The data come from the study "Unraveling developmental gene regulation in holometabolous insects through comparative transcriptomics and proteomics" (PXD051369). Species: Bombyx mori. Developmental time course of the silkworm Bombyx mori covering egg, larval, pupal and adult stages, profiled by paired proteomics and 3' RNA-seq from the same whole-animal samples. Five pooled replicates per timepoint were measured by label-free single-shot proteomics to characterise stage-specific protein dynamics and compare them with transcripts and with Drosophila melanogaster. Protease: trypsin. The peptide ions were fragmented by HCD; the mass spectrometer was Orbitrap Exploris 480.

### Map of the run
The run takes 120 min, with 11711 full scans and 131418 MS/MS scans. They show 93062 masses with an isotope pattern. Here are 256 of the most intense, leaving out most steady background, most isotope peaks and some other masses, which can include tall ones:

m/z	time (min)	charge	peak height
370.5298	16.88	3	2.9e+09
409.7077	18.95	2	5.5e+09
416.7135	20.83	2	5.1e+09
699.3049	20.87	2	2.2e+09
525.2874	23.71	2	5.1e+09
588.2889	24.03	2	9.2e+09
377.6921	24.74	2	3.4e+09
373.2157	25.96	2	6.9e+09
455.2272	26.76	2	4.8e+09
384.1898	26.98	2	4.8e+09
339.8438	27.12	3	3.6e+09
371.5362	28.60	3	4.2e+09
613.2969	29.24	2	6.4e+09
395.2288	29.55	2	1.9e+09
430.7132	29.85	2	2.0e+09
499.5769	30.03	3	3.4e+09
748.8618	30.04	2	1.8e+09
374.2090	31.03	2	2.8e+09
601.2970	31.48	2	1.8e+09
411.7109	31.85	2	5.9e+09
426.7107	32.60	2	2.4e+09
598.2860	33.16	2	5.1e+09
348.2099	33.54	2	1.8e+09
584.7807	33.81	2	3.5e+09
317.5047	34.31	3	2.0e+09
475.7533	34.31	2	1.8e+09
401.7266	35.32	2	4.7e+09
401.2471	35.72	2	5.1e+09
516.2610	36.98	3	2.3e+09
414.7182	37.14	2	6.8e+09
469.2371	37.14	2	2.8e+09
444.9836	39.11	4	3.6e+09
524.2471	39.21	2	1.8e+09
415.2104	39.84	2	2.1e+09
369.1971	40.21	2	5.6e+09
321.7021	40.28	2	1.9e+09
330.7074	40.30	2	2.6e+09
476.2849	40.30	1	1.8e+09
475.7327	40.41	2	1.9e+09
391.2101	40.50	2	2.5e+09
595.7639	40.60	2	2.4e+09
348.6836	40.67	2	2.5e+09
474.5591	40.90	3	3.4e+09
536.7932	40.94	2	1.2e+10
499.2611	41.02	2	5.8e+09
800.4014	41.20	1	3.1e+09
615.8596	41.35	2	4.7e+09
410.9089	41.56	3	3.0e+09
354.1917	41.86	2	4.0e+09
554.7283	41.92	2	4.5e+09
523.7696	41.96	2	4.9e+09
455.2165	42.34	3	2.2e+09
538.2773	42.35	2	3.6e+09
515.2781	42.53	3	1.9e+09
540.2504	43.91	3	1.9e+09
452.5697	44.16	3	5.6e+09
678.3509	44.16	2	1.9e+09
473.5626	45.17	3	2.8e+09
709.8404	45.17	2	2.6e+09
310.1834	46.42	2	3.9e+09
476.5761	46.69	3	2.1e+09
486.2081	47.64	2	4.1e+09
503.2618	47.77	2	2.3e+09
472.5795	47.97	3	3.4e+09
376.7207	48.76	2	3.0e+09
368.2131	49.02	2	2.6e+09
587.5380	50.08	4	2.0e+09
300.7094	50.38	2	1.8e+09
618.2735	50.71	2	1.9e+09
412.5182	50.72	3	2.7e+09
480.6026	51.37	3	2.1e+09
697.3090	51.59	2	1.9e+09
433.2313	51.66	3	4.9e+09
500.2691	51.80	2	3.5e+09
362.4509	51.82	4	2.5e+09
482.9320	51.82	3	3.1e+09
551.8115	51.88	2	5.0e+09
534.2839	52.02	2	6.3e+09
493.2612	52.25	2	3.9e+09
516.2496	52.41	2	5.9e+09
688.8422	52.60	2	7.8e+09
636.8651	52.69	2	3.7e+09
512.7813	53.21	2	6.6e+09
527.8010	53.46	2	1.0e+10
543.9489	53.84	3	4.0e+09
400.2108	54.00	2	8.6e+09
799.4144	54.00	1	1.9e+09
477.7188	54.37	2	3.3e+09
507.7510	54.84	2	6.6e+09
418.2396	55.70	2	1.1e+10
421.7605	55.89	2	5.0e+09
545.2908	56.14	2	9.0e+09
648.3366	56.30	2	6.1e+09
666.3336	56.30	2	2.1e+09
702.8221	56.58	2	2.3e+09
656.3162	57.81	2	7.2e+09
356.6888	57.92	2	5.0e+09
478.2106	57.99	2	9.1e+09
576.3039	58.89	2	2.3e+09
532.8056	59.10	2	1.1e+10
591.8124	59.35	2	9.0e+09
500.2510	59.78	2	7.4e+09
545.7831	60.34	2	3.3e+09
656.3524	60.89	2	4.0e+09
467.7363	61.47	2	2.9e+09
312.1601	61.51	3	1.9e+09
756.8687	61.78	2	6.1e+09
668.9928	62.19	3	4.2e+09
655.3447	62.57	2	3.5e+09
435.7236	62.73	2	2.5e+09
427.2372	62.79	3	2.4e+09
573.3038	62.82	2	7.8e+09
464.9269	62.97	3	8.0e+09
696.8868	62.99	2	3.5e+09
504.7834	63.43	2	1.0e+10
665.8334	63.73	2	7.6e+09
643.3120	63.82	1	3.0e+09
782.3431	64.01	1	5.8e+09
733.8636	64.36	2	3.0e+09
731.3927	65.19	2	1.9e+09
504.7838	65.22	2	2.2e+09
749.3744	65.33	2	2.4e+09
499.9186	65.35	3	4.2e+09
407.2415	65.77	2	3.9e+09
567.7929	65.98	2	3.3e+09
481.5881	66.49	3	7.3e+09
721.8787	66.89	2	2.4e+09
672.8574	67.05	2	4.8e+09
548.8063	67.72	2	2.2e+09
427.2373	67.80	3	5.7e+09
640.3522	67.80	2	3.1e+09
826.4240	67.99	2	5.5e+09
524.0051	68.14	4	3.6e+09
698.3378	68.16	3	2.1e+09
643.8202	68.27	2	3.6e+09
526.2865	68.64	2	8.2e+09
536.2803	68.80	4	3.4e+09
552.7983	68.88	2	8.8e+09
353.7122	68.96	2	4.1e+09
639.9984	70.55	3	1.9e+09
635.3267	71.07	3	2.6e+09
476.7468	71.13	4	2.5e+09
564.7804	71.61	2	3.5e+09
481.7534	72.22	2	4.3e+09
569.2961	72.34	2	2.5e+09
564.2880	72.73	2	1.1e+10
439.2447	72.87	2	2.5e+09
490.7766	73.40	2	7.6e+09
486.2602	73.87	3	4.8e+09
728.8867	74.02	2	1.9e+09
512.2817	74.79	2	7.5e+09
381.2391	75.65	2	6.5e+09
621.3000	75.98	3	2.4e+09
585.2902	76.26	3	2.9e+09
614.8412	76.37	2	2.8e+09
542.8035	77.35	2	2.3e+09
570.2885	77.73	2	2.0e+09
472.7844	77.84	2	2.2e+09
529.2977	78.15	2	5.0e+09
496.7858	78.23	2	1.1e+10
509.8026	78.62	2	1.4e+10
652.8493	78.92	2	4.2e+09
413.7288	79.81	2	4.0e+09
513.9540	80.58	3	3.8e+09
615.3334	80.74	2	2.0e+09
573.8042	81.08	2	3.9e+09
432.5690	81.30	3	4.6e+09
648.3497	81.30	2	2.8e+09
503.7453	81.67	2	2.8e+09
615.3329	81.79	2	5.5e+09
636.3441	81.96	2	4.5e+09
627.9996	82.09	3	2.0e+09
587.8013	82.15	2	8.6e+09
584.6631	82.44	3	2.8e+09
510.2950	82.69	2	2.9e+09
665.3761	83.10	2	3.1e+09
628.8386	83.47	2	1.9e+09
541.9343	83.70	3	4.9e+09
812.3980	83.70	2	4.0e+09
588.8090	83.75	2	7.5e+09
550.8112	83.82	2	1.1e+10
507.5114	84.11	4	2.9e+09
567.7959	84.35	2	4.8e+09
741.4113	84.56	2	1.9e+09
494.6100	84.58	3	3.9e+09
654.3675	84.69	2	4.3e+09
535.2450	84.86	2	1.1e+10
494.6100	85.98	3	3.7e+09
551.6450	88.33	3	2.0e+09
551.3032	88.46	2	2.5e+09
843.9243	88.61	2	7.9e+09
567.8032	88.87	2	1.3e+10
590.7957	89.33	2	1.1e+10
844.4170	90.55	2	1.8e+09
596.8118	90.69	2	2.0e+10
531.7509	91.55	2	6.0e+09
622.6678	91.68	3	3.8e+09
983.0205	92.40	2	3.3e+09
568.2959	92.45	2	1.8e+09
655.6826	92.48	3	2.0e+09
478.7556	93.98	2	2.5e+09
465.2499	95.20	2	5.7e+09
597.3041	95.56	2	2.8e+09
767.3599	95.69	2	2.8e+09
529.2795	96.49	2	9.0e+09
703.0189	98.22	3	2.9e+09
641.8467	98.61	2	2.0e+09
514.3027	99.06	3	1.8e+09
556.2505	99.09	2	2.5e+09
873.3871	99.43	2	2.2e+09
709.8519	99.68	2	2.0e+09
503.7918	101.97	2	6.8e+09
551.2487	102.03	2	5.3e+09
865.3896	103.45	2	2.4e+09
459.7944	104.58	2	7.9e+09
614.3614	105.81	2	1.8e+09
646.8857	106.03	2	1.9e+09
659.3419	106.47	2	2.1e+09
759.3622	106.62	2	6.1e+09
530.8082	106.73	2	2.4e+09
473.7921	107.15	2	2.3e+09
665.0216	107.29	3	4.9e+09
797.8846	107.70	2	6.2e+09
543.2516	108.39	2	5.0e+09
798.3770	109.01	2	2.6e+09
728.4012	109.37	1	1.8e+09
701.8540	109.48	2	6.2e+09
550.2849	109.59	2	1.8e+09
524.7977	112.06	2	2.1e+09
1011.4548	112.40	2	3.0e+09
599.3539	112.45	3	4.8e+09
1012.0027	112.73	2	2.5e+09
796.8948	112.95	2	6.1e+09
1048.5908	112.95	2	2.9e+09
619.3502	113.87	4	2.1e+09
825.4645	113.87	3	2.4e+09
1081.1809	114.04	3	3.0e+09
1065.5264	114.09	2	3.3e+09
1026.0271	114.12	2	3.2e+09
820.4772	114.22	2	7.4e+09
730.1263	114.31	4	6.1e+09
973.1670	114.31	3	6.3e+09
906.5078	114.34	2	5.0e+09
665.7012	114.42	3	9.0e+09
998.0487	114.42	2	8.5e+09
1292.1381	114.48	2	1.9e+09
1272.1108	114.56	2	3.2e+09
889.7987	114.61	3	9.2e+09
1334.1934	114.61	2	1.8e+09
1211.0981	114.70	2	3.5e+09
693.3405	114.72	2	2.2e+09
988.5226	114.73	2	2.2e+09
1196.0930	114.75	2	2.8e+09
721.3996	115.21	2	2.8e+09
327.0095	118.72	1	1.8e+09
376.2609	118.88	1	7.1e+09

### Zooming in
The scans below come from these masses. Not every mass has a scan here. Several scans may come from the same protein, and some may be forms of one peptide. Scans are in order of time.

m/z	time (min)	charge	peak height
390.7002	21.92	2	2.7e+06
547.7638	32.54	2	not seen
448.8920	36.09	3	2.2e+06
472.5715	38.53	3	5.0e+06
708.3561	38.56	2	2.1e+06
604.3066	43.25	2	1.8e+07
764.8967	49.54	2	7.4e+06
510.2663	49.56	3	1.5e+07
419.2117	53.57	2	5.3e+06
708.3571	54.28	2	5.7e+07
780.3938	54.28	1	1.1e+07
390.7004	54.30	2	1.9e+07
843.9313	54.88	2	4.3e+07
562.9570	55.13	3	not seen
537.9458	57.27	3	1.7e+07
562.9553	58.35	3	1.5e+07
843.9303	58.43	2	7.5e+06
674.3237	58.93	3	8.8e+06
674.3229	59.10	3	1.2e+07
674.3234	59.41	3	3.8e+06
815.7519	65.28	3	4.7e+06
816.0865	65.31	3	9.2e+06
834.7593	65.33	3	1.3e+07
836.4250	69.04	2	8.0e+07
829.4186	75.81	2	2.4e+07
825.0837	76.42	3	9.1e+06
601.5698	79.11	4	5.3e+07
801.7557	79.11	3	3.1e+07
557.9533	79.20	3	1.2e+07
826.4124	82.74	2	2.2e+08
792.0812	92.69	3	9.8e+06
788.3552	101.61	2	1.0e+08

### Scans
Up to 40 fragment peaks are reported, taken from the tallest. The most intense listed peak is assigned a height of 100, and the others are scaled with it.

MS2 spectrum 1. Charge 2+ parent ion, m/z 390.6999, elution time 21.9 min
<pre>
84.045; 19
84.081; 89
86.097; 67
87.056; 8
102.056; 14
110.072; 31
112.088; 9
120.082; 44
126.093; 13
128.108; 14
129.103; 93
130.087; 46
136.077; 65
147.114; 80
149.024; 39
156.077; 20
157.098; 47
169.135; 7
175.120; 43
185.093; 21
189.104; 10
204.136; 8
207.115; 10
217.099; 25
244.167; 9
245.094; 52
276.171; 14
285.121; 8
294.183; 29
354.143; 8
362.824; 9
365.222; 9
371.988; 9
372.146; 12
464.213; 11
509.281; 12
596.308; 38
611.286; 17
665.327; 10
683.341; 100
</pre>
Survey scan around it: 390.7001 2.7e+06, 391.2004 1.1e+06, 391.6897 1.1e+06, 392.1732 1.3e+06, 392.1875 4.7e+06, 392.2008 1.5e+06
Assignment: PSSGSAFK
Confidence: 0.99
Protein: Vitellogenin (VG, Q27309)
Ion assignments: 683.341: y7, 129.103: y1-H2O, 84.081: imm K-NH3, 147.114: y1, 157.098: a2, 130.087: y1-NH3, 120.082: imm F, 596.308: y6, 294.183: y2, 185.093: b2, 276.171: y2-H2O, 509.281: y5, 665.327: y7-H2O, 365.222: y3

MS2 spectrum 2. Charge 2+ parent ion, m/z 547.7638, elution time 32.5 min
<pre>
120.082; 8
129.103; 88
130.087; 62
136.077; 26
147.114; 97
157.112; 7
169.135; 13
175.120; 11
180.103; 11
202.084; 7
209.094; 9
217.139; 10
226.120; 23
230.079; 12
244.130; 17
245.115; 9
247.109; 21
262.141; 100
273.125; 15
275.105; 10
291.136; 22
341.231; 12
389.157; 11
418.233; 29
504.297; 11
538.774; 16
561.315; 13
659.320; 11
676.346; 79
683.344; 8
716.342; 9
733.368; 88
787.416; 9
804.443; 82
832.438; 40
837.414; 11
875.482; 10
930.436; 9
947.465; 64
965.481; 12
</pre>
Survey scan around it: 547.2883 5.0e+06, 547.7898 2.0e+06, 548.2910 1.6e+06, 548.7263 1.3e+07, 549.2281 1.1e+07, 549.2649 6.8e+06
Assignment: QEGPSSGSAFK
Confidence: 0.55
Protein: Vitellogenin (VG, Q27309), if the peptide is right
Ion assignments: 147.114: y1, 129.103: y1-H2O, 130.087: y1-NH3, 837.414: y9, 120.082: imm F, 683.344: y7

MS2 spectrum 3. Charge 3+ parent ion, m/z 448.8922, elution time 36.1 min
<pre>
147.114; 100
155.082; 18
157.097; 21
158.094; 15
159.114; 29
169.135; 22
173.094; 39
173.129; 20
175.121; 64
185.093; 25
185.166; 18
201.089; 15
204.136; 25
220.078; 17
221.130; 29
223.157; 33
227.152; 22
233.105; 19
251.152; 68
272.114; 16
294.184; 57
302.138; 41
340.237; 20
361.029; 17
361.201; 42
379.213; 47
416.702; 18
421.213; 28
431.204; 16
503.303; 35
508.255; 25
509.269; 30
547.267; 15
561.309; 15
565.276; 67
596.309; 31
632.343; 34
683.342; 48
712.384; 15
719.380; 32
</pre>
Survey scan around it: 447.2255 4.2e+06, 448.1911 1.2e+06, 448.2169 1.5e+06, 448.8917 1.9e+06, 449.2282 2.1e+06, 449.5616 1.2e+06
Against scan 1, this peptide measures about 564.27 Da heavier. Shared peaks include that scan's y1, y2, y5, y6 and y7.
Assignment: HLQEGPSSGSAFK
Confidence: 0.99
Protein: Vitellogenin (VG, Q27309)
Ion assignments: 147.114: y1, 251.152: b2, 565.276: b5, 294.184: y2, 683.342: y7, 379.213: b3, 361.201: b3-H2O, 223.157: a2, 596.309: y6, 509.269: y5, 508.255: b4, 185.093: internal-PS, 157.097: internal-PS-CO, 155.082: internal-GP, 547.267: b5-H2O

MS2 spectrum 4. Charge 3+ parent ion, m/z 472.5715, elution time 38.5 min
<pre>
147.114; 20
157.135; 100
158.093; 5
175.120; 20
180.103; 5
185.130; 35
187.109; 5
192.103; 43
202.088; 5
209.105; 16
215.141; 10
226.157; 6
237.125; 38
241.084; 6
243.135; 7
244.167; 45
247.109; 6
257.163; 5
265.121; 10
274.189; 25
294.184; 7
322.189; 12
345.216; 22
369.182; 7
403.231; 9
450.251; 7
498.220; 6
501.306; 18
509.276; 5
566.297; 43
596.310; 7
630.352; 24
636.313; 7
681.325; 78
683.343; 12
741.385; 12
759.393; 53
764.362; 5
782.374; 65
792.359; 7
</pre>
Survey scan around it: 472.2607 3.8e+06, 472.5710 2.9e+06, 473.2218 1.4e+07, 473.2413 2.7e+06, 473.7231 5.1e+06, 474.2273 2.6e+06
Relative to scan 3, the neutral mass is about 71.04 Da heavier. Recurring here: that scan's y1, y2, y5, y6 and y7. Moved by the same mass: scan 3's b2 to 322.189 (b3 here), b3 to 450.251 (b4 here), b5 to 636.313 (b6 here).
Assignment: AHLQEGPSSGSAFK
Confidence: 0.90
Protein: Vitellogenin (VG, Q27309)
Ion assignments: 147.114: y1, 209.105: b2, 683.343: y7, 322.189: b3, 450.251: b4, 636.313: b6, 596.310: y6, 294.184: y2, 509.276: y5

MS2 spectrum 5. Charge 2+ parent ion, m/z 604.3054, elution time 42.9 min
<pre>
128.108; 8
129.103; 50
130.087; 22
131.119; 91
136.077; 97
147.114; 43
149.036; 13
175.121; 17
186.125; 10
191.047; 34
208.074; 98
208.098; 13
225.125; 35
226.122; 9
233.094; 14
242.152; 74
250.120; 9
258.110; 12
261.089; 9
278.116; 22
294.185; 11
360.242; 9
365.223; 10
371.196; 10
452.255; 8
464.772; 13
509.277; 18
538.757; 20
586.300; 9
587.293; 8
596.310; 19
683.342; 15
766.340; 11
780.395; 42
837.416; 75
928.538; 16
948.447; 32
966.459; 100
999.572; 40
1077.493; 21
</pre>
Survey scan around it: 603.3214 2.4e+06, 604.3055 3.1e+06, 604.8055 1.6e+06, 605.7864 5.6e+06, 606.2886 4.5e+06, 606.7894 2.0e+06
Against scan 3, this peptide measures about 137.06 Da lighter. Shared peaks include scan 3's y1, y2, y5, y6 and y7. Moved by the same mass: that scan's b3 to 242.152 (b2 here), b4 to 371.196 (b3 here).
Assignment: LQEGPSSGSAFK
Confidence: 0.99
Protein: Vitellogenin (VG, Q27309)
Ion assignments: 966.459: y10, 837.416: y9, 242.152: b2, 129.103: y1-H2O, 147.114: y1, 780.395: y8, 225.125: b2-NH3, 948.447: y10-H2O, 130.087: y1-NH3, 1077.493: y11-NH3, 538.757: y11-H2O++, 596.310: y6, 509.277: y5, 683.342: y7, 258.110: internal-QE, 294.185: y2, 371.196: b3, 365.223: y3, 452.255: y4

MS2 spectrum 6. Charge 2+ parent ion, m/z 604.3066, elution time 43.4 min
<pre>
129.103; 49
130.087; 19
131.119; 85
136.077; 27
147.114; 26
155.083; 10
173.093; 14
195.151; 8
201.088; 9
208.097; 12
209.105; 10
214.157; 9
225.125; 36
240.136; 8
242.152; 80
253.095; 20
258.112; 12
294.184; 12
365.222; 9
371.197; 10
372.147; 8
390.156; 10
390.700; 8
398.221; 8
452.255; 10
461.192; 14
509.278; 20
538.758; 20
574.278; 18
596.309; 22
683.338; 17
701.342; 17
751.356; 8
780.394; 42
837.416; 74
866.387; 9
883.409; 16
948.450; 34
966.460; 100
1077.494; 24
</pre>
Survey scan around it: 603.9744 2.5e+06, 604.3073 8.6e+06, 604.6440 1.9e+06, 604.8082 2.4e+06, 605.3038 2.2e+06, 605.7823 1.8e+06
Same precursor as scan 5. Shared peaks include scan 5's y3, y4, y5, y6, y7, y8, y9 and y10.
Assignment: LQEGPSSGSAFK
Confidence: 0.99
Protein: Vitellogenin (VG, Q27309)
Ion assignments: 966.460: y10, 242.152: b2, 837.416: y9, 129.103: y1-H2O, 780.394: y8, 225.125: b2-NH3, 948.450: y10-H2O, 147.114: y1, 1077.494: y11-NH3, 596.309: y6, 538.758: y11-H2O++, 509.278: y5, 130.087: y1-NH3, 683.338: y7, 258.112: internal-QE, 294.184: y2, 371.197: b3, 452.255: y4, 155.083: internal-GP, 214.157: a2, 365.222: y3, 390.700: y8++

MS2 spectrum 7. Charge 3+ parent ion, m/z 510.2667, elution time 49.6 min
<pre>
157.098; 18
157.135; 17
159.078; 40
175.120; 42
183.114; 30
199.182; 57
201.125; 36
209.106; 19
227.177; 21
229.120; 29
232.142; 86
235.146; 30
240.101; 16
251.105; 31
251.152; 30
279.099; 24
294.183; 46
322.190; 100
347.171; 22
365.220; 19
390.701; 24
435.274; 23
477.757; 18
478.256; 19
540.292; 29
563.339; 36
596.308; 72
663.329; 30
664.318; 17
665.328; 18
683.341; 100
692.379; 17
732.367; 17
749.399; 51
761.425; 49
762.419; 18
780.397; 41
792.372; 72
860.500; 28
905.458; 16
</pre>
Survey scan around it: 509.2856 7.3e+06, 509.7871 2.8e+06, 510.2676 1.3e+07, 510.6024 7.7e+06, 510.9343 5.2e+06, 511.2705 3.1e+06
Against scan 4, the neutral mass is about 113.09 Da heavier. The peaks in common include that scan's y2, y6 and y7. Shifted by that mass: that scan's b2 to 322.190 (b3 here), b3 to 435.274 (b4 here), b4 to 563.339 (b5 here), b6 to 749.399 (b7 here).
Assignment: LAHLQEGPSSGSAFK
Confidence: 0.99
Protein: Vitellogenin (VG, Q27309)
Ion assignments: 322.190: b3, 683.341: y7, 596.308: y6, 749.399: b7, 294.183: y2, 780.397: y8, 159.078: internal-SA, 563.339: b5, 183.114: y3++, 251.152: internal-HL, 390.701: y8++, 435.274: b4, 209.106: internal-AH, 365.220: y3, 665.328: y7-H2O, 732.367: b7-NH3, 692.379: b6, 157.135: a2, 664.318: y13-NH3++

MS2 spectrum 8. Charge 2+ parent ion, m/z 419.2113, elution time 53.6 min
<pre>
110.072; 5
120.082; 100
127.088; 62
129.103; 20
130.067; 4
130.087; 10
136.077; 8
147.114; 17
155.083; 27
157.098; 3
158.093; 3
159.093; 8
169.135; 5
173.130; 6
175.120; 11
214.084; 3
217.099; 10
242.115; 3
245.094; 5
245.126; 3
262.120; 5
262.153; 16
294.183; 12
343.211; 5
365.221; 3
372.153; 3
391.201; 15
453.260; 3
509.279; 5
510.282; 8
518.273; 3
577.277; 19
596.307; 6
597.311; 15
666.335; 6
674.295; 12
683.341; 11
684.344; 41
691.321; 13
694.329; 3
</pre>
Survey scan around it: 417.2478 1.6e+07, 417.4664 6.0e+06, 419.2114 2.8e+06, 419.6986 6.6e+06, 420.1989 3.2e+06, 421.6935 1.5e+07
Compared with scan 1, the neutral mass is about 57.02 Da heavier. Recurring here: that scan's y1, y2, y3, y5, y6 and y7. Moved by the same mass: scan 1's b2 to 242.115 (b3 here).
Assignment: GPSSGSAFK
Confidence: 0.99
Protein: Vitellogenin (VG, Q27309)
Ion assignments: 120.082: imm F, 127.088: a2, 155.083: b2, 129.103: y1-H2O, 147.114: y1, 294.183: y2, 683.341: y7, 130.087: y1-NH3, 596.307: y6, 509.279: y5, 365.221: y3, 242.115: b3

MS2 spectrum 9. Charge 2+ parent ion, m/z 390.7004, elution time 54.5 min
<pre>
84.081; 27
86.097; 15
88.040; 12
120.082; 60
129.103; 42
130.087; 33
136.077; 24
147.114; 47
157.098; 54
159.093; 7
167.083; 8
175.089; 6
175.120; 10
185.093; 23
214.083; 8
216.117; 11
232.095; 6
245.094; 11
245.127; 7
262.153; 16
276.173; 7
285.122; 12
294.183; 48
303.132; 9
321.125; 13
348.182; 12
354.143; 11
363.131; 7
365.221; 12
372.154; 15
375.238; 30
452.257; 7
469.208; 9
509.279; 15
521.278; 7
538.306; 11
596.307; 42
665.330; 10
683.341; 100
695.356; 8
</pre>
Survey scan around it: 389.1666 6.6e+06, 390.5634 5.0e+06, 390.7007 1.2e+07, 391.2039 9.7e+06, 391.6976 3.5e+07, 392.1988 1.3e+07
Same precursor as scan 1, but 33 min later. Shared peaks include scan 1's b2, y1, y2, y3, y5, y6 and y7.
Assignment: PSSGSAFK
Confidence: 0.99
Protein: Vitellogenin (VG, Q27309)
Ion assignments: 683.341: y7, 120.082: imm F, 157.098: a2, 294.183: y2, 147.114: y1, 596.307: y6, 129.103: y1-H2O, 130.087: y1-NH3, 84.081: imm K-NH3, 185.093: b2, 509.279: y5, 365.221: y3, 665.330: y7-H2O, 303.132: internal-SGSA, 469.208: b6-H2O, 214.083: internal-SSG-H2O, 167.083: b2-H2O, 452.257: y4, 276.173: y2-H2O, 232.095: internal-SSG

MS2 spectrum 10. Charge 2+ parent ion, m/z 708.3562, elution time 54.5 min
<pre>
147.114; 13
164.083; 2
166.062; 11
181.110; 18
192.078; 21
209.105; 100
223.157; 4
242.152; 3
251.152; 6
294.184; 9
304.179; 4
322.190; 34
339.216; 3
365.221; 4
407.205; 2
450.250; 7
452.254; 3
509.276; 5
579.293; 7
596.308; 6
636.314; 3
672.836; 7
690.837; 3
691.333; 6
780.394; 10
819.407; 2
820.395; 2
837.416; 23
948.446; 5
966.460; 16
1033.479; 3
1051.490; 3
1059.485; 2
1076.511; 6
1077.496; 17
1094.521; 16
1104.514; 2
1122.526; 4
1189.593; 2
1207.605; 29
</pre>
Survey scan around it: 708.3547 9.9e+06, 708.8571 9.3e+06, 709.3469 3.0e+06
Same neutral mass as scan 4, at another charge, but 16 min later. Recurring here: scan 4's b2, b3, b4, b6, y1, y2, y5 and y6.
Assignment: AHLQEGPSSGSAFK
Confidence: 0.99
Protein: Vitellogenin (VG, Q27309)
Ion assignments: 209.105: b2, 322.190: b3, 1207.605: y12, 837.416: y9, 181.110: a2, 1077.496: y11-NH3, 966.460: y10, 1094.521: y11, 147.114: y1, 780.394: y8, 294.184: y2, 672.836: y13++, 450.250: b4, 579.293: b5, 596.308: y6, 1076.511: y11-H2O, 251.152: internal-HL, 948.446: y10-H2O, 509.276: y5, 223.157: internal-HL-CO, 304.179: b3-H2O, 1122.526: b12, 365.221: y3, 636.314: b6, 452.254: y4, 1051.490: b11, 242.152: internal-LQ, 1033.479: b11-H2O, 1104.514: b12-H2O, 1189.593: y12-H2O, 820.395: b8, 819.407: y9-H2O

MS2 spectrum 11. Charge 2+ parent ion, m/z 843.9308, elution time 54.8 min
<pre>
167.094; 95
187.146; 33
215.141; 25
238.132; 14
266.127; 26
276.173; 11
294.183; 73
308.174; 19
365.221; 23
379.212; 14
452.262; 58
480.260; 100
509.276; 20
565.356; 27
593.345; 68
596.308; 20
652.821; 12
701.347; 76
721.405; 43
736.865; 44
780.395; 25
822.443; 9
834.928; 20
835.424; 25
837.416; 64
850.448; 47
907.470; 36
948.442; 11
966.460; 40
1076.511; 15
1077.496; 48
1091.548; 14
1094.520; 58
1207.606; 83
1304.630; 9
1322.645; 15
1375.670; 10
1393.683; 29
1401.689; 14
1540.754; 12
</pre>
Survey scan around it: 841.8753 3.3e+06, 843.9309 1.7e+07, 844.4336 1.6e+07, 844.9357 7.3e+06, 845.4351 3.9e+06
Compared with scan 7, this peptide measures about 158.07 Da heavier. The peaks in common include scan 7's y2, y3, y6 and y8. Shifted by that mass: that scan's b3 to 480.260 (b4 here), b4 to 593.345 (b5 here), b5 to 721.405 (b6 here), b6 to 850.448 (b7 here), b7 to 907.470 (b8 here).
Assignment: TLAH(cam)LQEGPSSGSAFK
Confidence: 0.90
Protein: Vitellogenin (VG, Q27309)
Ion assignments: 480.260: b4, 1207.606: y12, 701.347: y13++, 294.183: y2, 593.345: b5, 837.416: y9, 452.262: a4, 1094.520: y11, 1077.496: y11-NH3, 850.448: b7, 736.865: y14++, 721.405: b6, 966.460: y10, 907.470: b8, 187.146: a2, 1393.683: b14, 266.127: internal-AH(cam), 835.424: precursor-NH3++, 215.141: b2, 780.395: y8, 365.221: y3, 509.276: y5, 834.928: precursor-H2O++, 596.308: y6, 308.174: internal-H(cam)L, 1076.511: y11-H2O, 1322.645: b13, 379.212: internal-LAH(cam), 1401.689: y13, 238.132: internal-AH(cam)-CO, 1091.548: b10, 1540.754: b15, 652.821: b13-H2O++, 948.442: y10-H2O, 276.173: y2-H2O, 1375.670: b14-H2O, 1304.630: b13-H2O

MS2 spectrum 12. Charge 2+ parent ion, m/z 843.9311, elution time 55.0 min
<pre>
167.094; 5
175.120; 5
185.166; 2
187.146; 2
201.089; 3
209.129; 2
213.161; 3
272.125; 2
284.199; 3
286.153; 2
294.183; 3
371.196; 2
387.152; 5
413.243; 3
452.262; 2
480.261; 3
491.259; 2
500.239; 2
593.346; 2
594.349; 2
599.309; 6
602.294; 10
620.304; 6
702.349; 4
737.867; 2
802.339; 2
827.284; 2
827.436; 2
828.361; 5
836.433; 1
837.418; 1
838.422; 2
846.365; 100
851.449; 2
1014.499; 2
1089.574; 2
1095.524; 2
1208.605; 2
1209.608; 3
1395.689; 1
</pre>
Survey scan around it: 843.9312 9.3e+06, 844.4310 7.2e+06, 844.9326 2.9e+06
Assignment: TLAH(cam)LQEGPSSGSAFK
Confidence: 0.30
Runners-up: (cam)-TLAHLQEGPSSGSAFK 0.10
Same sequence; the site is what is uncertain.
Protein: Vitellogenin (VG, Q27309), if the peptide is right
Ion assignments, assuming the first: 480.261: b4, 294.183: y2, 491.259: y5-H2O, 452.262: a4, 187.146: a2, 593.346: b5, 837.418: y9

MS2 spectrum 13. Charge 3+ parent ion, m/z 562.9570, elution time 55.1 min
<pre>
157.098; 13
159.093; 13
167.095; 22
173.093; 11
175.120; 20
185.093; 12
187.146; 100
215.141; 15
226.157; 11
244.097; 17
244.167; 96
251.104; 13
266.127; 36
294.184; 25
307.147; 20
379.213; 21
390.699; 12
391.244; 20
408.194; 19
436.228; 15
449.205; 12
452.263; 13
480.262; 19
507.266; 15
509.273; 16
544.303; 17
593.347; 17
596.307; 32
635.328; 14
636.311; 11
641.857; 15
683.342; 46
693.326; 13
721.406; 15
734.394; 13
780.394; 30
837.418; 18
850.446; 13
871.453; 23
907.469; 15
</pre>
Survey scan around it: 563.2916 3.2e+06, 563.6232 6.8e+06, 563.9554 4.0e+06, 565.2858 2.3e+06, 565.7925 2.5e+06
The same neutral mass as scan 11, in a different charge state and at about the same time. Shared peaks include that scan's b6, b7, b8, y2, y5, y6, y8 and y9.
Assignment: TLAH(cam)LQEGPSSGSAFK
Confidence: 0.65
Runners-up: (cam)-TLAHLQEGPSSGSAFK 0.05
Same sequence; the site is what is uncertain.
Protein: Vitellogenin (VG, Q27309), if the peptide is right
Ion assignments, assuming the first: 187.146: a2, 683.342: y7, 266.127: internal-AH(cam), 596.307: y6, 780.394: y8, 294.184: y2, 379.213: internal-LAH(cam), 480.262: b4, 837.418: y9, 593.347: b5, 509.273: y5, 721.406: b6, 907.469: b8, 215.141: b2, 157.098: internal-PS-CO, 452.263: a4, 850.446: b7, 390.699: y8++, 185.093: internal-PS

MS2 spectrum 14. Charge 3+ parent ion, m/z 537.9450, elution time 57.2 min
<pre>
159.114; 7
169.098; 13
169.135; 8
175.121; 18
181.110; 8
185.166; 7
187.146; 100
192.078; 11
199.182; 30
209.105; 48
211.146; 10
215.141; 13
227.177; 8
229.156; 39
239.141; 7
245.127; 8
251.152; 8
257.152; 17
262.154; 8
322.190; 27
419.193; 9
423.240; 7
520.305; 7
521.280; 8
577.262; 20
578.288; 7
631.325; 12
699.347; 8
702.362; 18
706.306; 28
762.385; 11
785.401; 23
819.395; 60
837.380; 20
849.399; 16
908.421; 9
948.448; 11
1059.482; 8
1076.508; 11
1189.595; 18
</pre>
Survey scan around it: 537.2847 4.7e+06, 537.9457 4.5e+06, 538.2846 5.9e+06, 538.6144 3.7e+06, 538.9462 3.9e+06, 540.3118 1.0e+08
Assignment: TLAHLQEGPSS(-h2o)GSAFK
Confidence: 0.15
Runners-up: TLAHLQEGPSSGS(-h2o)AFK 0.15; TLAHLQEGPS(-h2o)SGSAFK 0.05
Same sequence; the site is what is uncertain.
Protein: Vitellogenin (VG, Q27309), if the peptide is right
Ion assignments, assuming the first: 187.146: a2, 819.395: y9, 322.190: internal-LAH, 1189.595: y12, 215.141: b2, 762.385: y8, 948.448: y10, 1076.508: y11, 1059.482: y11-NH3, 699.347: y14++, 423.240: b4, 578.288: y6

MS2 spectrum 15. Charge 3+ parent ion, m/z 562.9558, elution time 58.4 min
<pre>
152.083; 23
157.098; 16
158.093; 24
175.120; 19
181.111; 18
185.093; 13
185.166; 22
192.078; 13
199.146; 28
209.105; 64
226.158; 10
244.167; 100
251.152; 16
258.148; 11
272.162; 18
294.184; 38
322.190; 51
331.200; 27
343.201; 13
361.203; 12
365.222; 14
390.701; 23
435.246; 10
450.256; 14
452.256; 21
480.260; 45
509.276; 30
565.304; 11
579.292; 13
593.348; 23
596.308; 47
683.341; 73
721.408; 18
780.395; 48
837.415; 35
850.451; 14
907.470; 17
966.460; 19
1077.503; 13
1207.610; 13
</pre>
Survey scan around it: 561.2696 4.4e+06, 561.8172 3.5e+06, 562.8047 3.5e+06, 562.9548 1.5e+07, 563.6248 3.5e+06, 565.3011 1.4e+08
The same neutral mass as scan 11, at another charge, but 4 min later. A modification may sit on another residue here, which would move the fragments between the two sites. Recurring here: that scan's y2, y3, y5, y6, y8, y9, y10 and y12.
Assignment: (cam)-TLAHLQEGPSSGSAFK
Confidence: 0.65
Protein: Vitellogenin (VG, Q27309), if the peptide is right
Ion assignments: 244.167: a2, 683.341: y7, 209.105: internal-AH, 322.190: internal-LAH, 780.395: y8, 596.308: y6, 480.260: b4, 294.184: y2, 837.415: y9, 509.276: y5, 390.701: y8++, 593.348: b5, 452.256: y4, 966.460: y10, 181.111: internal-AH-CO, 272.162: b2, 721.408: b6, 907.470: b8, 157.098: internal-PS-CO, 251.152: internal-HL, 850.451: b7, 365.222: y3, 1077.503: y11-NH3, 343.201: b3, 185.093: internal-PS, 1207.610: y12, 361.203: b6++

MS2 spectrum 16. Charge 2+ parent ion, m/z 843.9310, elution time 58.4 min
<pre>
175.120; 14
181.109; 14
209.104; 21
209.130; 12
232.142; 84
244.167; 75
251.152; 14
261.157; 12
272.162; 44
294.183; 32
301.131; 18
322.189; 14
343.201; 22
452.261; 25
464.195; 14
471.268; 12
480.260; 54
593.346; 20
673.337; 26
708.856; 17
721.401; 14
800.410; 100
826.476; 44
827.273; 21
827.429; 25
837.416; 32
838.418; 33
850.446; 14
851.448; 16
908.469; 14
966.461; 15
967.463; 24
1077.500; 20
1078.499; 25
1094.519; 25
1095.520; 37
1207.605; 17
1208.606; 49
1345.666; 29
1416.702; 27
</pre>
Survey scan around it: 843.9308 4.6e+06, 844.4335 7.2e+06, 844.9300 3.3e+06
Assignment: (cam)-TLAHLQEGPSSGSAFK
Confidence: 0.35
Protein: Vitellogenin (VG, Q27309), if the peptide is right
Ion assignments: 244.167: a2, 480.260: b4, 272.162: b2, 838.418: y9 isotope, 294.183: y2, 837.416: y9, 1078.499: y11-NH3 isotope, 1094.519: y11, 343.201: b3, 593.346: b5, 1077.500: y11-NH3, 1207.605: y12, 966.461: y10, 850.446: b7, 721.401: b6, 322.189: internal-LAH

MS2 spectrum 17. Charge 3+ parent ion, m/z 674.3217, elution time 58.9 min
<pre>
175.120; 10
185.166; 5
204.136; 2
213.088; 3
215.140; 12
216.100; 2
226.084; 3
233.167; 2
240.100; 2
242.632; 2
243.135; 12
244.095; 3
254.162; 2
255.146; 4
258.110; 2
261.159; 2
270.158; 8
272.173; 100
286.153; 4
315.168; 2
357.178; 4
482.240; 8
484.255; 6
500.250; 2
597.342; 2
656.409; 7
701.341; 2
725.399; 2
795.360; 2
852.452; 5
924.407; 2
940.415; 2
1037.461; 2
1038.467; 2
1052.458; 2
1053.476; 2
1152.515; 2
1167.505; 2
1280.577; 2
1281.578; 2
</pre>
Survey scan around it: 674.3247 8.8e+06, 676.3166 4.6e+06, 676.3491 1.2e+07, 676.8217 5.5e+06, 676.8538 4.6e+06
Assignment: LENPQH(ox)GNFNEQLPDPR
Confidence: 0.45
Runners-up: LENP(ox)QHGNFNEQLPDPR 0.25
Same sequence; the site is what is uncertain.
Protein: Vitellogenin (VG, Q27309), if the peptide is right
Ion assignments, assuming the first: 272.173: y2, 243.135: b2, 215.140: a2, 175.120: y1, 484.255: y4, 255.146: y2-NH3, 357.178: b3, 244.095: internal-EN, 213.088: internal-PD, 226.084: internal-EN-H2O, 597.342: y5, 1053.476: b9, 242.632: y4++, 216.100: internal-EN-CO, 240.100: internal-EQ-H2O, 725.399: y6, 254.162: y2-H2O, 258.110: internal-EQ

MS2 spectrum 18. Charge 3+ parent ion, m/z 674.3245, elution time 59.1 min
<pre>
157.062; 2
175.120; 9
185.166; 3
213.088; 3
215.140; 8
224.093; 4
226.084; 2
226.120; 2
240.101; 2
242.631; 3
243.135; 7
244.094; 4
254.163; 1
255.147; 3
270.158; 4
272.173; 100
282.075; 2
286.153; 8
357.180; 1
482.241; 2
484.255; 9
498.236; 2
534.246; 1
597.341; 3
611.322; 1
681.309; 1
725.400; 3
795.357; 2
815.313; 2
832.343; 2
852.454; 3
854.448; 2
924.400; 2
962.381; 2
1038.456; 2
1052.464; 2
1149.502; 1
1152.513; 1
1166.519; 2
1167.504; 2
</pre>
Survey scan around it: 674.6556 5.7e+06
Assignment: LENPQH(ox)GNFNEQLPDPR
Confidence: 0.45
Runners-up: LENP(ox)QHGNFNEQLPDPR 0.25
Same sequence; the site is what is uncertain.
Protein: Vitellogenin (VG, Q27309), if the peptide is right
Ion assignments, assuming the first: 272.173: y2, 175.120: y1, 484.255: y4, 215.140: a2, 243.135: b2, 244.094: internal-EN, 242.631: y4++, 597.341: y5, 213.088: internal-PD, 725.400: y6, 255.147: y2-NH3, 226.084: internal-EN-H2O, 854.448: y7, 226.120: internal-PQ, 357.180: b3, 254.163: y2-H2O

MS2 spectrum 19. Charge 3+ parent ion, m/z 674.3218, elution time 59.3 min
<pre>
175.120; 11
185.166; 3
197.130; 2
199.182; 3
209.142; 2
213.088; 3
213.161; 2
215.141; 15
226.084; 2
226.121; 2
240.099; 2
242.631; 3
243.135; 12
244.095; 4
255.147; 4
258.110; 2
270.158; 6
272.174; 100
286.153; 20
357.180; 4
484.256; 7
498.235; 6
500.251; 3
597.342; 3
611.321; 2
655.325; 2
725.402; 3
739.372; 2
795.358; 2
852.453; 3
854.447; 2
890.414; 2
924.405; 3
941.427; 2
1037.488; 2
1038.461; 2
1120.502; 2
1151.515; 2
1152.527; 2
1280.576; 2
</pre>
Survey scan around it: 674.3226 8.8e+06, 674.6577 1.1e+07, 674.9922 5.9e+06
Assignment: unidentified

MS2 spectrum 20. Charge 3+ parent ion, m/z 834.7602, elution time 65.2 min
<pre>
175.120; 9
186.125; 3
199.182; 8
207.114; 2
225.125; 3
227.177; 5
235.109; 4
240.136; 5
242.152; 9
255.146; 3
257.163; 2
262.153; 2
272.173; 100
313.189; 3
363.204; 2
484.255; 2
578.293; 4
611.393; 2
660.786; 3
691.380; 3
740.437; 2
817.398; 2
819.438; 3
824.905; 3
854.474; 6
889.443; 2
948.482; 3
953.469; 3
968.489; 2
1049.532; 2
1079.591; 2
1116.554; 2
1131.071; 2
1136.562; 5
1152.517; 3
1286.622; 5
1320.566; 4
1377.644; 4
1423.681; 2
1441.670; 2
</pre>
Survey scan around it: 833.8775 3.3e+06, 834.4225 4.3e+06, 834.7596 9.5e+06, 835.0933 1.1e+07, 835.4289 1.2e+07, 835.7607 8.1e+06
Assignment: LQAK(cam)LENPQHGNFNEQLPDPR
Confidence: 0.75
Protein: Vitellogenin (VG, Q27309), if the peptide is right
Ion assignments: 272.173: y2, 242.152: b2, 175.120: y1, 854.474: b7, 1286.622: y11, 255.146: y2-NH3, 953.469: b16++, 313.189: b3, 225.125: b2-NH3, 1423.681: y12, 740.437: b6, 484.255: y4, 1049.532: b18-H2O++, 889.443: b15++, 1131.071: y19++, 1079.591: b9, 611.393: b5, 968.489: y8, 363.204: y6++, 257.163: internal-AK(cam)

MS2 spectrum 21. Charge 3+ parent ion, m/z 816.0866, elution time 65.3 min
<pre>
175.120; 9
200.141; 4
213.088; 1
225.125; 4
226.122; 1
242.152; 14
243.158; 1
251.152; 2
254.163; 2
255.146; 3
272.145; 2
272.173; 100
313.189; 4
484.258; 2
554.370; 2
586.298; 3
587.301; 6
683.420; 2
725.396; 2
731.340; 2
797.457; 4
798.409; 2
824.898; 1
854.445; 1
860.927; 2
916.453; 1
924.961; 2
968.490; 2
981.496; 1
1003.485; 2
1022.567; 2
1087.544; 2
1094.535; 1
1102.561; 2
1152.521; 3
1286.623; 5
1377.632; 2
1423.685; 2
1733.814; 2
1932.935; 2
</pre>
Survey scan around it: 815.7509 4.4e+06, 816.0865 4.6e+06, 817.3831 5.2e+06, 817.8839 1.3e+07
Assignment: LQAKLENPQHGNFNEQLPDPR isolated at M+1
Confidence: 0.99
Protein: Vitellogenin (VG, Q27309)
Ion assignments: 272.173: y2, 242.152: b2, 175.120: y1, 1286.623: y11, 200.141: internal-AK, 313.189: b3, 797.457: b7, 225.125: b2-NH3, 255.146: y2-NH3, 484.258: y4, 554.370: b5, 968.490: y8, 924.961: b16++, 860.927: b15++, 1022.567: b9, 1102.561: y19++, 683.420: b6, 1423.685: y12, 725.396: y6, 254.163: y2-H2O, 1087.544: b19++, 854.445: y7, 226.122: internal-PQ, 981.496: b17++, 213.088: internal-PD, 916.453: b16-NH3++, 824.898: y14++

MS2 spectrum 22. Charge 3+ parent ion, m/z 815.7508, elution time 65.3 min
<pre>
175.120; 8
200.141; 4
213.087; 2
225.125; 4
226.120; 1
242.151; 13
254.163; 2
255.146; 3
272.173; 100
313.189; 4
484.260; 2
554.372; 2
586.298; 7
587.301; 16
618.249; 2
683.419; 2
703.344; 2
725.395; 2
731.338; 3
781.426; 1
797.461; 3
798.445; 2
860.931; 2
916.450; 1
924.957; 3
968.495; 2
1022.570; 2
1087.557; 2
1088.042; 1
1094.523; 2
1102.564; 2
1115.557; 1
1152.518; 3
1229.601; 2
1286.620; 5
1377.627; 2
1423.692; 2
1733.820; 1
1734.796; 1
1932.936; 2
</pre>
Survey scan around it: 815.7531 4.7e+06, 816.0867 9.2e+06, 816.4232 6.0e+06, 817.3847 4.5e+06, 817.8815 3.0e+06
Assignment: LQAKLENPQHGNFNEQLPDPR
Confidence: 0.99
Protein: Vitellogenin (VG, Q27309)
Ion assignments: 272.173: y2, 242.151: b2, 175.120: y1, 1286.620: y11, 200.141: internal-AK, 313.189: b3, 225.125: b2-NH3, 255.146: y2-NH3, 797.461: b7, 924.957: b16++, 554.372: b5, 1022.570: b9, 703.344: y12-H2O++, 1423.692: y12, 484.260: y4, 683.419: b6, 860.931: b15++, 968.495: y8, 1102.564: y19++, 725.395: y6, 1087.557: b19++, 254.163: y2-H2O, 1229.601: y10, 213.087: internal-PD, 916.450: b16-NH3++, 1115.557: y9, 226.120: internal-PQ

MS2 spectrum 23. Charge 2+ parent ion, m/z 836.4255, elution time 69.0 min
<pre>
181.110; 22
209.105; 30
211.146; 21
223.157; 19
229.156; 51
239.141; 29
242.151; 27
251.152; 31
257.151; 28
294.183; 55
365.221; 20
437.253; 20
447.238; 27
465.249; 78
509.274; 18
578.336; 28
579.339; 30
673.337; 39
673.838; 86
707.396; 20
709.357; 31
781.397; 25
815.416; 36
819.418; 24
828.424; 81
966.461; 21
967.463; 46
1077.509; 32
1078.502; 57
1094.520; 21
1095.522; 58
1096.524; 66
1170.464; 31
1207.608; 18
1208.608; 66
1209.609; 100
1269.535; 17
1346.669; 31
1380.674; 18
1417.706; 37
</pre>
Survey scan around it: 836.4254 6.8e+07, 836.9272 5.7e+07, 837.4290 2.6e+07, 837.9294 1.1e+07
Assignment: (ac)-TLAHLQEGPSSGSAFK
Confidence: 0.35
Protein: Vitellogenin (VG, Q27309), if the peptide is right
Ion assignments: 465.249: b4, 294.183: y2, 229.156: a2, 239.141: b2-H2O, 578.336: b5, 257.151: b2, 447.238: b4-H2O, 966.461: y10, 1094.520: y11, 437.253: a4, 365.221: y3, 1207.608: y12, 509.274: y5

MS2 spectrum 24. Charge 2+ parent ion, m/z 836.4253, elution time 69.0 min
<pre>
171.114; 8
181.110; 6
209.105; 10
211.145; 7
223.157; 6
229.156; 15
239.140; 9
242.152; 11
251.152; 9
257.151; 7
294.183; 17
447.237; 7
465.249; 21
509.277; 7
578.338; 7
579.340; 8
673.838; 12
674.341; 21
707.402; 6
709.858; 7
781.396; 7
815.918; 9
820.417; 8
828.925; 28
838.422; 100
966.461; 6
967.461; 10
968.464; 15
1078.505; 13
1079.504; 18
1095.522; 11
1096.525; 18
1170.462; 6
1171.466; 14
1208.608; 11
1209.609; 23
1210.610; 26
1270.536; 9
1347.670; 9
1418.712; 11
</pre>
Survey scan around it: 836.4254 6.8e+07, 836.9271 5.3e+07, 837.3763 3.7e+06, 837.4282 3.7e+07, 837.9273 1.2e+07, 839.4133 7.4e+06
Assignment: (ac)-TLAHLQEGPSSGSAFK
Confidence: 0.35
Protein: Vitellogenin (VG, Q27309), if the peptide is right
Ion assignments: 465.249: b4, 294.183: y2, 229.156: a2, 239.140: b2-H2O, 447.237: b4-H2O, 257.151: b2, 578.338: b5, 509.277: y5, 966.461: y10

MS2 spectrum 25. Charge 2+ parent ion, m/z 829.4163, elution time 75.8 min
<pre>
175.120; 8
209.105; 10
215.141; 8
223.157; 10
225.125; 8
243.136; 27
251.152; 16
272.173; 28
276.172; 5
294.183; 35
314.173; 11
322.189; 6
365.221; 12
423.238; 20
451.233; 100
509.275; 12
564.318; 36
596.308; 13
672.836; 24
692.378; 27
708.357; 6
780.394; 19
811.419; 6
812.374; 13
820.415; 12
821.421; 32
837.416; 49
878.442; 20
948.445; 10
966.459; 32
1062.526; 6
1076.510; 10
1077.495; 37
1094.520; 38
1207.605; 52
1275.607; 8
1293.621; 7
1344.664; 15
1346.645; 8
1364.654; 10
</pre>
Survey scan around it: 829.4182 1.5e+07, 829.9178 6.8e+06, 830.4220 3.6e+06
Compared with scan 11, this peptide measures about 29.03 Da lighter. The peaks in common include that scan's y3, y5, y6, y8, y9, y10, y11 and y12. Moved by the same mass: that scan's b4 to 451.233, b5 to 564.318, b6 to 692.378, b7 to 821.421, b8 to 878.442.
Assignment: (fo)-TLAHLQEGPSSGSAFK
Confidence: 0.80
Runners-up: T(fo)LAHLQEGPSSGSAFK 0.05
Same sequence; the site is what is uncertain.
Protein: Vitellogenin (VG, Q27309)
Ion assignments, assuming the first: 451.233: b4, 1207.605: y12, 837.416: y9, 1094.520: y11, 1077.495: y11-NH3, 564.318: b5, 294.183: y2, 966.459: y10, 821.421: b7, 692.378: b6, 243.136: b2, 672.836: y13++, 878.442: b8, 423.238: a4, 780.394: y8, 251.152: internal-HL, 1344.664: y13, 596.308: y6, 820.415: precursor-H2O++, 509.275: y5, 365.221: y3, 314.173: b3, 1076.510: y11-H2O, 1364.654: b14, 223.157: internal-HL-CO, 209.105: internal-AH, 948.445: y10-H2O, 225.125: b2-H2O, 215.141: a2, 1275.607: b13-H2O, 1346.645: b14-H2O, 1293.621: b13, 322.189: internal-LAH, 708.357: y14++, 1062.526: b10, 276.172: y2-H2O

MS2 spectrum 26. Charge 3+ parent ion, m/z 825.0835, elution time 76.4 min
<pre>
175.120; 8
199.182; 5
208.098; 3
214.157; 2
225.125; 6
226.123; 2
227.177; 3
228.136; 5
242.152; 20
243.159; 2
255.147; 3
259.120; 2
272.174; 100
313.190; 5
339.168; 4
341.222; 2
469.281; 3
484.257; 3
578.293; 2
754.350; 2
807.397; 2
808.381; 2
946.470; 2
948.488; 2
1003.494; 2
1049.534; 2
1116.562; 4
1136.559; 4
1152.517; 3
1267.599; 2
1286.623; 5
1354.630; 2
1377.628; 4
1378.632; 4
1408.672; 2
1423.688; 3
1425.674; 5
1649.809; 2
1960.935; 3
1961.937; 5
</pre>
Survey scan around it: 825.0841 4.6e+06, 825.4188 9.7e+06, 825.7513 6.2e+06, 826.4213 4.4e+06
Assignment: LQAK(fo)LENPQHGNFNEQLPDPR
Confidence: 0.40
Protein: Vitellogenin (VG, Q27309), if the peptide is right
Ion assignments: 272.174: y2, 242.152: b2, 175.120: y1, 225.125: b2-NH3, 228.136: internal-AK(fo), 1286.623: y11, 313.190: b3, 1116.562: y19++, 484.257: y4, 1423.688: y12, 469.281: b4, 255.147: y2-NH3, 341.222: internal-AK(fo)L, 214.157: a2

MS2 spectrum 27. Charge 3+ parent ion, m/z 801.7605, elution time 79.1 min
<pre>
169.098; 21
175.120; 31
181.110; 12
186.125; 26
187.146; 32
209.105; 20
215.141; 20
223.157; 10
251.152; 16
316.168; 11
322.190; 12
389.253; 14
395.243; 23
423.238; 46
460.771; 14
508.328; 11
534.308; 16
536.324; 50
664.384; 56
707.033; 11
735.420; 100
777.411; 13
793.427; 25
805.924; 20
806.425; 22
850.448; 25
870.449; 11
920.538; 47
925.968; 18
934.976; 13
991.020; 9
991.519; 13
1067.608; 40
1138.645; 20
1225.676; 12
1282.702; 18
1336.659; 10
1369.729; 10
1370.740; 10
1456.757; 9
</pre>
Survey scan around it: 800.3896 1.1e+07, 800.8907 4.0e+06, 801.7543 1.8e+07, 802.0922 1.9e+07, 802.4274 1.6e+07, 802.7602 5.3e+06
Assignment: TLAHLQEGPSSGSAFK(cam)AQFTIR
Confidence: 0.75
Protein: Vitellogenin (VG, Q27309), if the peptide is right
Ion assignments: 735.420: y6, 664.384: b6, 536.324: b5, 920.538: y7, 423.238: b4, 1067.608: y8, 187.146: a2, 175.120: y1, 186.125: y3-H2O++, 793.427: b7, 850.448: b8, 395.243: a4, 806.425: y15++ isotope, 1138.645: y9, 209.105: internal-AH, 215.141: b2, 805.924: y15++, 1282.702: y11, 925.968: b18-NH3++, 534.308: y8++, 251.152: internal-HL, 460.771: y7++, 389.253: y3, 777.411: y14++, 991.519: y18++ isotope, 322.190: internal-LAH, 181.110: internal-AH-CO, 1225.676: y10, 508.328: a5, 870.449: b17++, 223.157: internal-HL-CO, 1370.740: y12 isotope, 1369.729: y12, 1336.659: b14, 991.020: y18++, 1456.757: y13

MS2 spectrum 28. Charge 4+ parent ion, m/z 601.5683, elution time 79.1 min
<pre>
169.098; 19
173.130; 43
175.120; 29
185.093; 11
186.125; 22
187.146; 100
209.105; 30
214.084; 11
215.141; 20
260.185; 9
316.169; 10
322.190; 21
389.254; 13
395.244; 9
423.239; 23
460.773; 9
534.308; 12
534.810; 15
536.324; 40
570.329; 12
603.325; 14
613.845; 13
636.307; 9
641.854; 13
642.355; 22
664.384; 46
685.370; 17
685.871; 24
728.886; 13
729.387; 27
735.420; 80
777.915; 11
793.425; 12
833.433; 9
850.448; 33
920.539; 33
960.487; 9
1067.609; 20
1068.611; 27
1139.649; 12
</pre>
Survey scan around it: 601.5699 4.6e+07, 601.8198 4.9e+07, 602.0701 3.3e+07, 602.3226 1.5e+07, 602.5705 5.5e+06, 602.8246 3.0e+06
Assignment: TLAHLQEGPSSGSAFK(cam)AQFTIR
Confidence: 0.90
Protein: Vitellogenin (VG, Q27309)
Ion assignments: 187.146: a2, 735.420: y6, 664.384: b6, 536.324: b5, 850.448: b8, 920.539: y7, 209.105: internal-AH, 175.120: y1, 1068.611: y8 isotope, 685.871: y12++ isotope, 423.239: b4, 186.125: y3-H2O++, 322.190: internal-LAH, 1067.609: y8, 215.141: b2, 685.370: y12++, 534.810: y8++ isotope, 728.886: y13++, 389.254: y3, 641.854: y11++, 793.425: b7, 534.308: y8++, 185.093: internal-PS, 460.773: y7++, 395.244: a4

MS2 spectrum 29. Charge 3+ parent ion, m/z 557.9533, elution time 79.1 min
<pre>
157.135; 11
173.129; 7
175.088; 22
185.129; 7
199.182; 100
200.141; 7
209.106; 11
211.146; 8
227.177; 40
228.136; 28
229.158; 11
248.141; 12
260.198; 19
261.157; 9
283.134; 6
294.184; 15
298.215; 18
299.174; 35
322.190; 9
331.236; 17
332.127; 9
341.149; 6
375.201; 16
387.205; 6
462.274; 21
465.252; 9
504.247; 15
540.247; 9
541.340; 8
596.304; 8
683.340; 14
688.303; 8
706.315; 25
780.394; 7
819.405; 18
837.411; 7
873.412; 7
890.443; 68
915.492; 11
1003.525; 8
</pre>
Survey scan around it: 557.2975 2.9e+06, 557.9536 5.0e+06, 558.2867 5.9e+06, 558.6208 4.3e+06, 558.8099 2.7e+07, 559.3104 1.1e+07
Assignment: (ac)-TLAHLQEGPSSGSAFK
Confidence: 0.35
Protein: Vitellogenin (VG, Q27309), if the peptide is right
Ion assignments: 819.405: y9-H2O, 294.184: y2, 683.340: y7, 229.158: a2, 465.252: b4, 596.304: y6, 837.411: y9, 780.394: y8

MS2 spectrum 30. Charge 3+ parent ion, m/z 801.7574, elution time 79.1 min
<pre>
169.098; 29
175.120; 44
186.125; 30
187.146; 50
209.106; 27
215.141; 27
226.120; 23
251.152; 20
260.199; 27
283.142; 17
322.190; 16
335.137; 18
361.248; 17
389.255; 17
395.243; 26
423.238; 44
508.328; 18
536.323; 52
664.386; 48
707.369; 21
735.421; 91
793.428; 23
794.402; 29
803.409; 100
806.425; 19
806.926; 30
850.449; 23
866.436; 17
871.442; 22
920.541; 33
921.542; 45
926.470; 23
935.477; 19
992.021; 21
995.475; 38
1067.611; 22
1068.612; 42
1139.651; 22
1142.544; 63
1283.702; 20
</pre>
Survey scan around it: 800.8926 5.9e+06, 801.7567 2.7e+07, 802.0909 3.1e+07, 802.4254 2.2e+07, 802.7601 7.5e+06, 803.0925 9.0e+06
Same neutral mass as scan 28, in a different charge state and at about the same time. Recurring here: that scan's b6, b7, b8, y1, y3, y6, y7 and y8.
Assignment: TLAHLQEGPSSGSAFK(cam)AQFTIR
Confidence: 0.75
Protein: Vitellogenin (VG, Q27309), if the peptide is right
Ion assignments: 735.421: y6, 536.323: b5, 187.146: a2, 664.386: b6, 423.238: b4, 175.120: y1, 920.541: y7, 186.125: y3-H2O++, 215.141: b2, 395.243: a4, 793.428: b7, 850.449: b8, 1067.611: y8, 508.328: a5, 389.255: y3, 322.190: internal-LAH

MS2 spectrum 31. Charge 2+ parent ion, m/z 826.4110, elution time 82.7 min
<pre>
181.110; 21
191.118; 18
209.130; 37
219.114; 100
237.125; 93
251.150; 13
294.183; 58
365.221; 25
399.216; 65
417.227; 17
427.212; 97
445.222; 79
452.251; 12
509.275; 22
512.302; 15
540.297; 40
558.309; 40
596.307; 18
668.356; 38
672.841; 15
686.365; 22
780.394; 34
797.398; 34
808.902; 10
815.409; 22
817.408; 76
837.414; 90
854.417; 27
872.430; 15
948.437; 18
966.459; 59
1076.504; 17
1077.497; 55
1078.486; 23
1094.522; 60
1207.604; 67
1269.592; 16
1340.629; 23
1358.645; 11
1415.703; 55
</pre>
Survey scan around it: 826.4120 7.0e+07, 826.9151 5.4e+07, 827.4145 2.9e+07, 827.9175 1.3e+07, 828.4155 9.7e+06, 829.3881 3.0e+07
Assignment: not identified

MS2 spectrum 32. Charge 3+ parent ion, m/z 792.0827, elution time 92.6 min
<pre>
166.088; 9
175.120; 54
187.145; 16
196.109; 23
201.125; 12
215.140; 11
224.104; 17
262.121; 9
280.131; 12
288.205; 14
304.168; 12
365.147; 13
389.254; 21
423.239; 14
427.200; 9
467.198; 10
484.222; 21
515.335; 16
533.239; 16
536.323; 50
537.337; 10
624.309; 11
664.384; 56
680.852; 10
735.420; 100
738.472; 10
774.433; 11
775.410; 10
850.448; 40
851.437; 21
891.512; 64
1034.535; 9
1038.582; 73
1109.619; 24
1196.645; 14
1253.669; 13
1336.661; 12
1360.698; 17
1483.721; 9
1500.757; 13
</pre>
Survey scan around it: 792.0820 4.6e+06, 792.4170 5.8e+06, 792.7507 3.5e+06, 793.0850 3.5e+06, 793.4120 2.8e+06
Against scan 28, this peptide measures about 29.02 Da lighter. The peaks in common include that scan's b2, b4, b5, b6, b8, y1, y3 and y6. Shifted by that mass: that scan's y7 to 891.512, y8 to 1038.582.
Assignment: TLAHLQEGPSSGSAFK(fo)AQFTIR
Confidence: 0.90
Protein: Vitellogenin (VG, Q27309)
Ion assignments: 735.420: y6, 1038.582: y8, 891.512: y7, 664.384: b6, 175.120: y1, 536.323: b5, 850.448: b8, 1109.619: y9, 389.254: y3, 187.145: a2, 423.239: b4, 288.205: y2, 1196.645: y10, 1253.669: y11, 304.168: internal-FK(fo), 1336.661: b14, 215.140: b2, 624.309: b13-H2O++, 775.410: b7-H2O, 1034.535: b10, 1483.721: b15

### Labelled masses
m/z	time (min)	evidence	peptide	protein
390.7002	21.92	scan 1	PSSGSAFK	VG
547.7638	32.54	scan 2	QEGPSSGSAFK (uncertain)	VG, if the peptide is right
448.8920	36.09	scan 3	HLQEGPSSGSAFK	VG
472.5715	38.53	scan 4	AHLQEGPSSGSAFK	VG
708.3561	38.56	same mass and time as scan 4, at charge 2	AHLQEGPSSGSAFK	VG
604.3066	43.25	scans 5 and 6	LQEGPSSGSAFK	VG
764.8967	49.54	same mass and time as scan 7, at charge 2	LAHLQEGPSSGSAFK	VG
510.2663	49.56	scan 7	LAHLQEGPSSGSAFK	VG
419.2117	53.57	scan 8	GPSSGSAFK	VG
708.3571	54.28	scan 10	AHLQEGPSSGSAFK	VG
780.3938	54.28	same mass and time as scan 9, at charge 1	PSSGSAFK	VG
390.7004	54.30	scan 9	PSSGSAFK	VG
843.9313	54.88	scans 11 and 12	TLAH(cam)LQEGPSSGSAFK	VG
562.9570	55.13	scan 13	TLAH(cam)LQEGPSSGSAFK (uncertain)	VG, if the peptide is right
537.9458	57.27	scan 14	TLAHLQEGPSS(-h2o)GSAFK (only a guess)	VG, if the peptide is right
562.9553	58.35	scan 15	(cam)-TLAHLQEGPSSGSAFK (uncertain)	VG, if the peptide is right
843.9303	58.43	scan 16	(cam)-TLAHLQEGPSSGSAFK (only a guess)	VG, if the peptide is right
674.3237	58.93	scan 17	LENPQH(ox)GNFNEQLPDPR (only a guess)	VG, if the peptide is right
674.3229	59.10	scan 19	unlabelled	-
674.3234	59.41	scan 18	LENPQH(ox)GNFNEQLPDPR (only a guess)	VG, if the peptide is right
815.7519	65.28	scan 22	LQAKLENPQHGNFNEQLPDPR	VG
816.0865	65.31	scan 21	LQAKLENPQHGNFNEQLPDPR isolated at M+1	VG
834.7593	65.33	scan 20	LQAK(cam)LENPQHGNFNEQLPDPR (uncertain)	VG, if the peptide is right
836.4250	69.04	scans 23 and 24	(ac)-TLAHLQEGPSSGSAFK (only a guess)	VG, if the peptide is right
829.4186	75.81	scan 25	(fo)-TLAHLQEGPSSGSAFK (site uncertain)	VG
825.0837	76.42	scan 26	LQAK(fo)LENPQHGNFNEQLPDPR (only a guess)	VG, if the peptide is right
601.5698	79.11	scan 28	TLAHLQEGPSSGSAFK(cam)AQFTIR	VG
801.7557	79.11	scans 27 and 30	TLAHLQEGPSSGSAFK(cam)AQFTIR (uncertain)	VG, if the peptide is right
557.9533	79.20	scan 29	(ac)-TLAHLQEGPSSGSAFK (only a guess)	VG, if the peptide is right
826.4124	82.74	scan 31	unlabelled	-
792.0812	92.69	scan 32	TLAHLQEGPSSGSAFK(fo)AQFTIR	VG
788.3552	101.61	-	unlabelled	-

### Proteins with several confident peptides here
- Scans 1, 3, 4, 5, 6, 7, 8, 9, 10, 11, 21, 22, 25, 28 and 32: 9 peptides of Vitellogenin (VG, Q27309). These scans cover residues 48-69 and 76-96 of its 1782 residues. Scans 2, 12, 13, 14, 15, 16, 17, 18, 20, 23, 24, 26, 27, 29 and 30 may belong here too.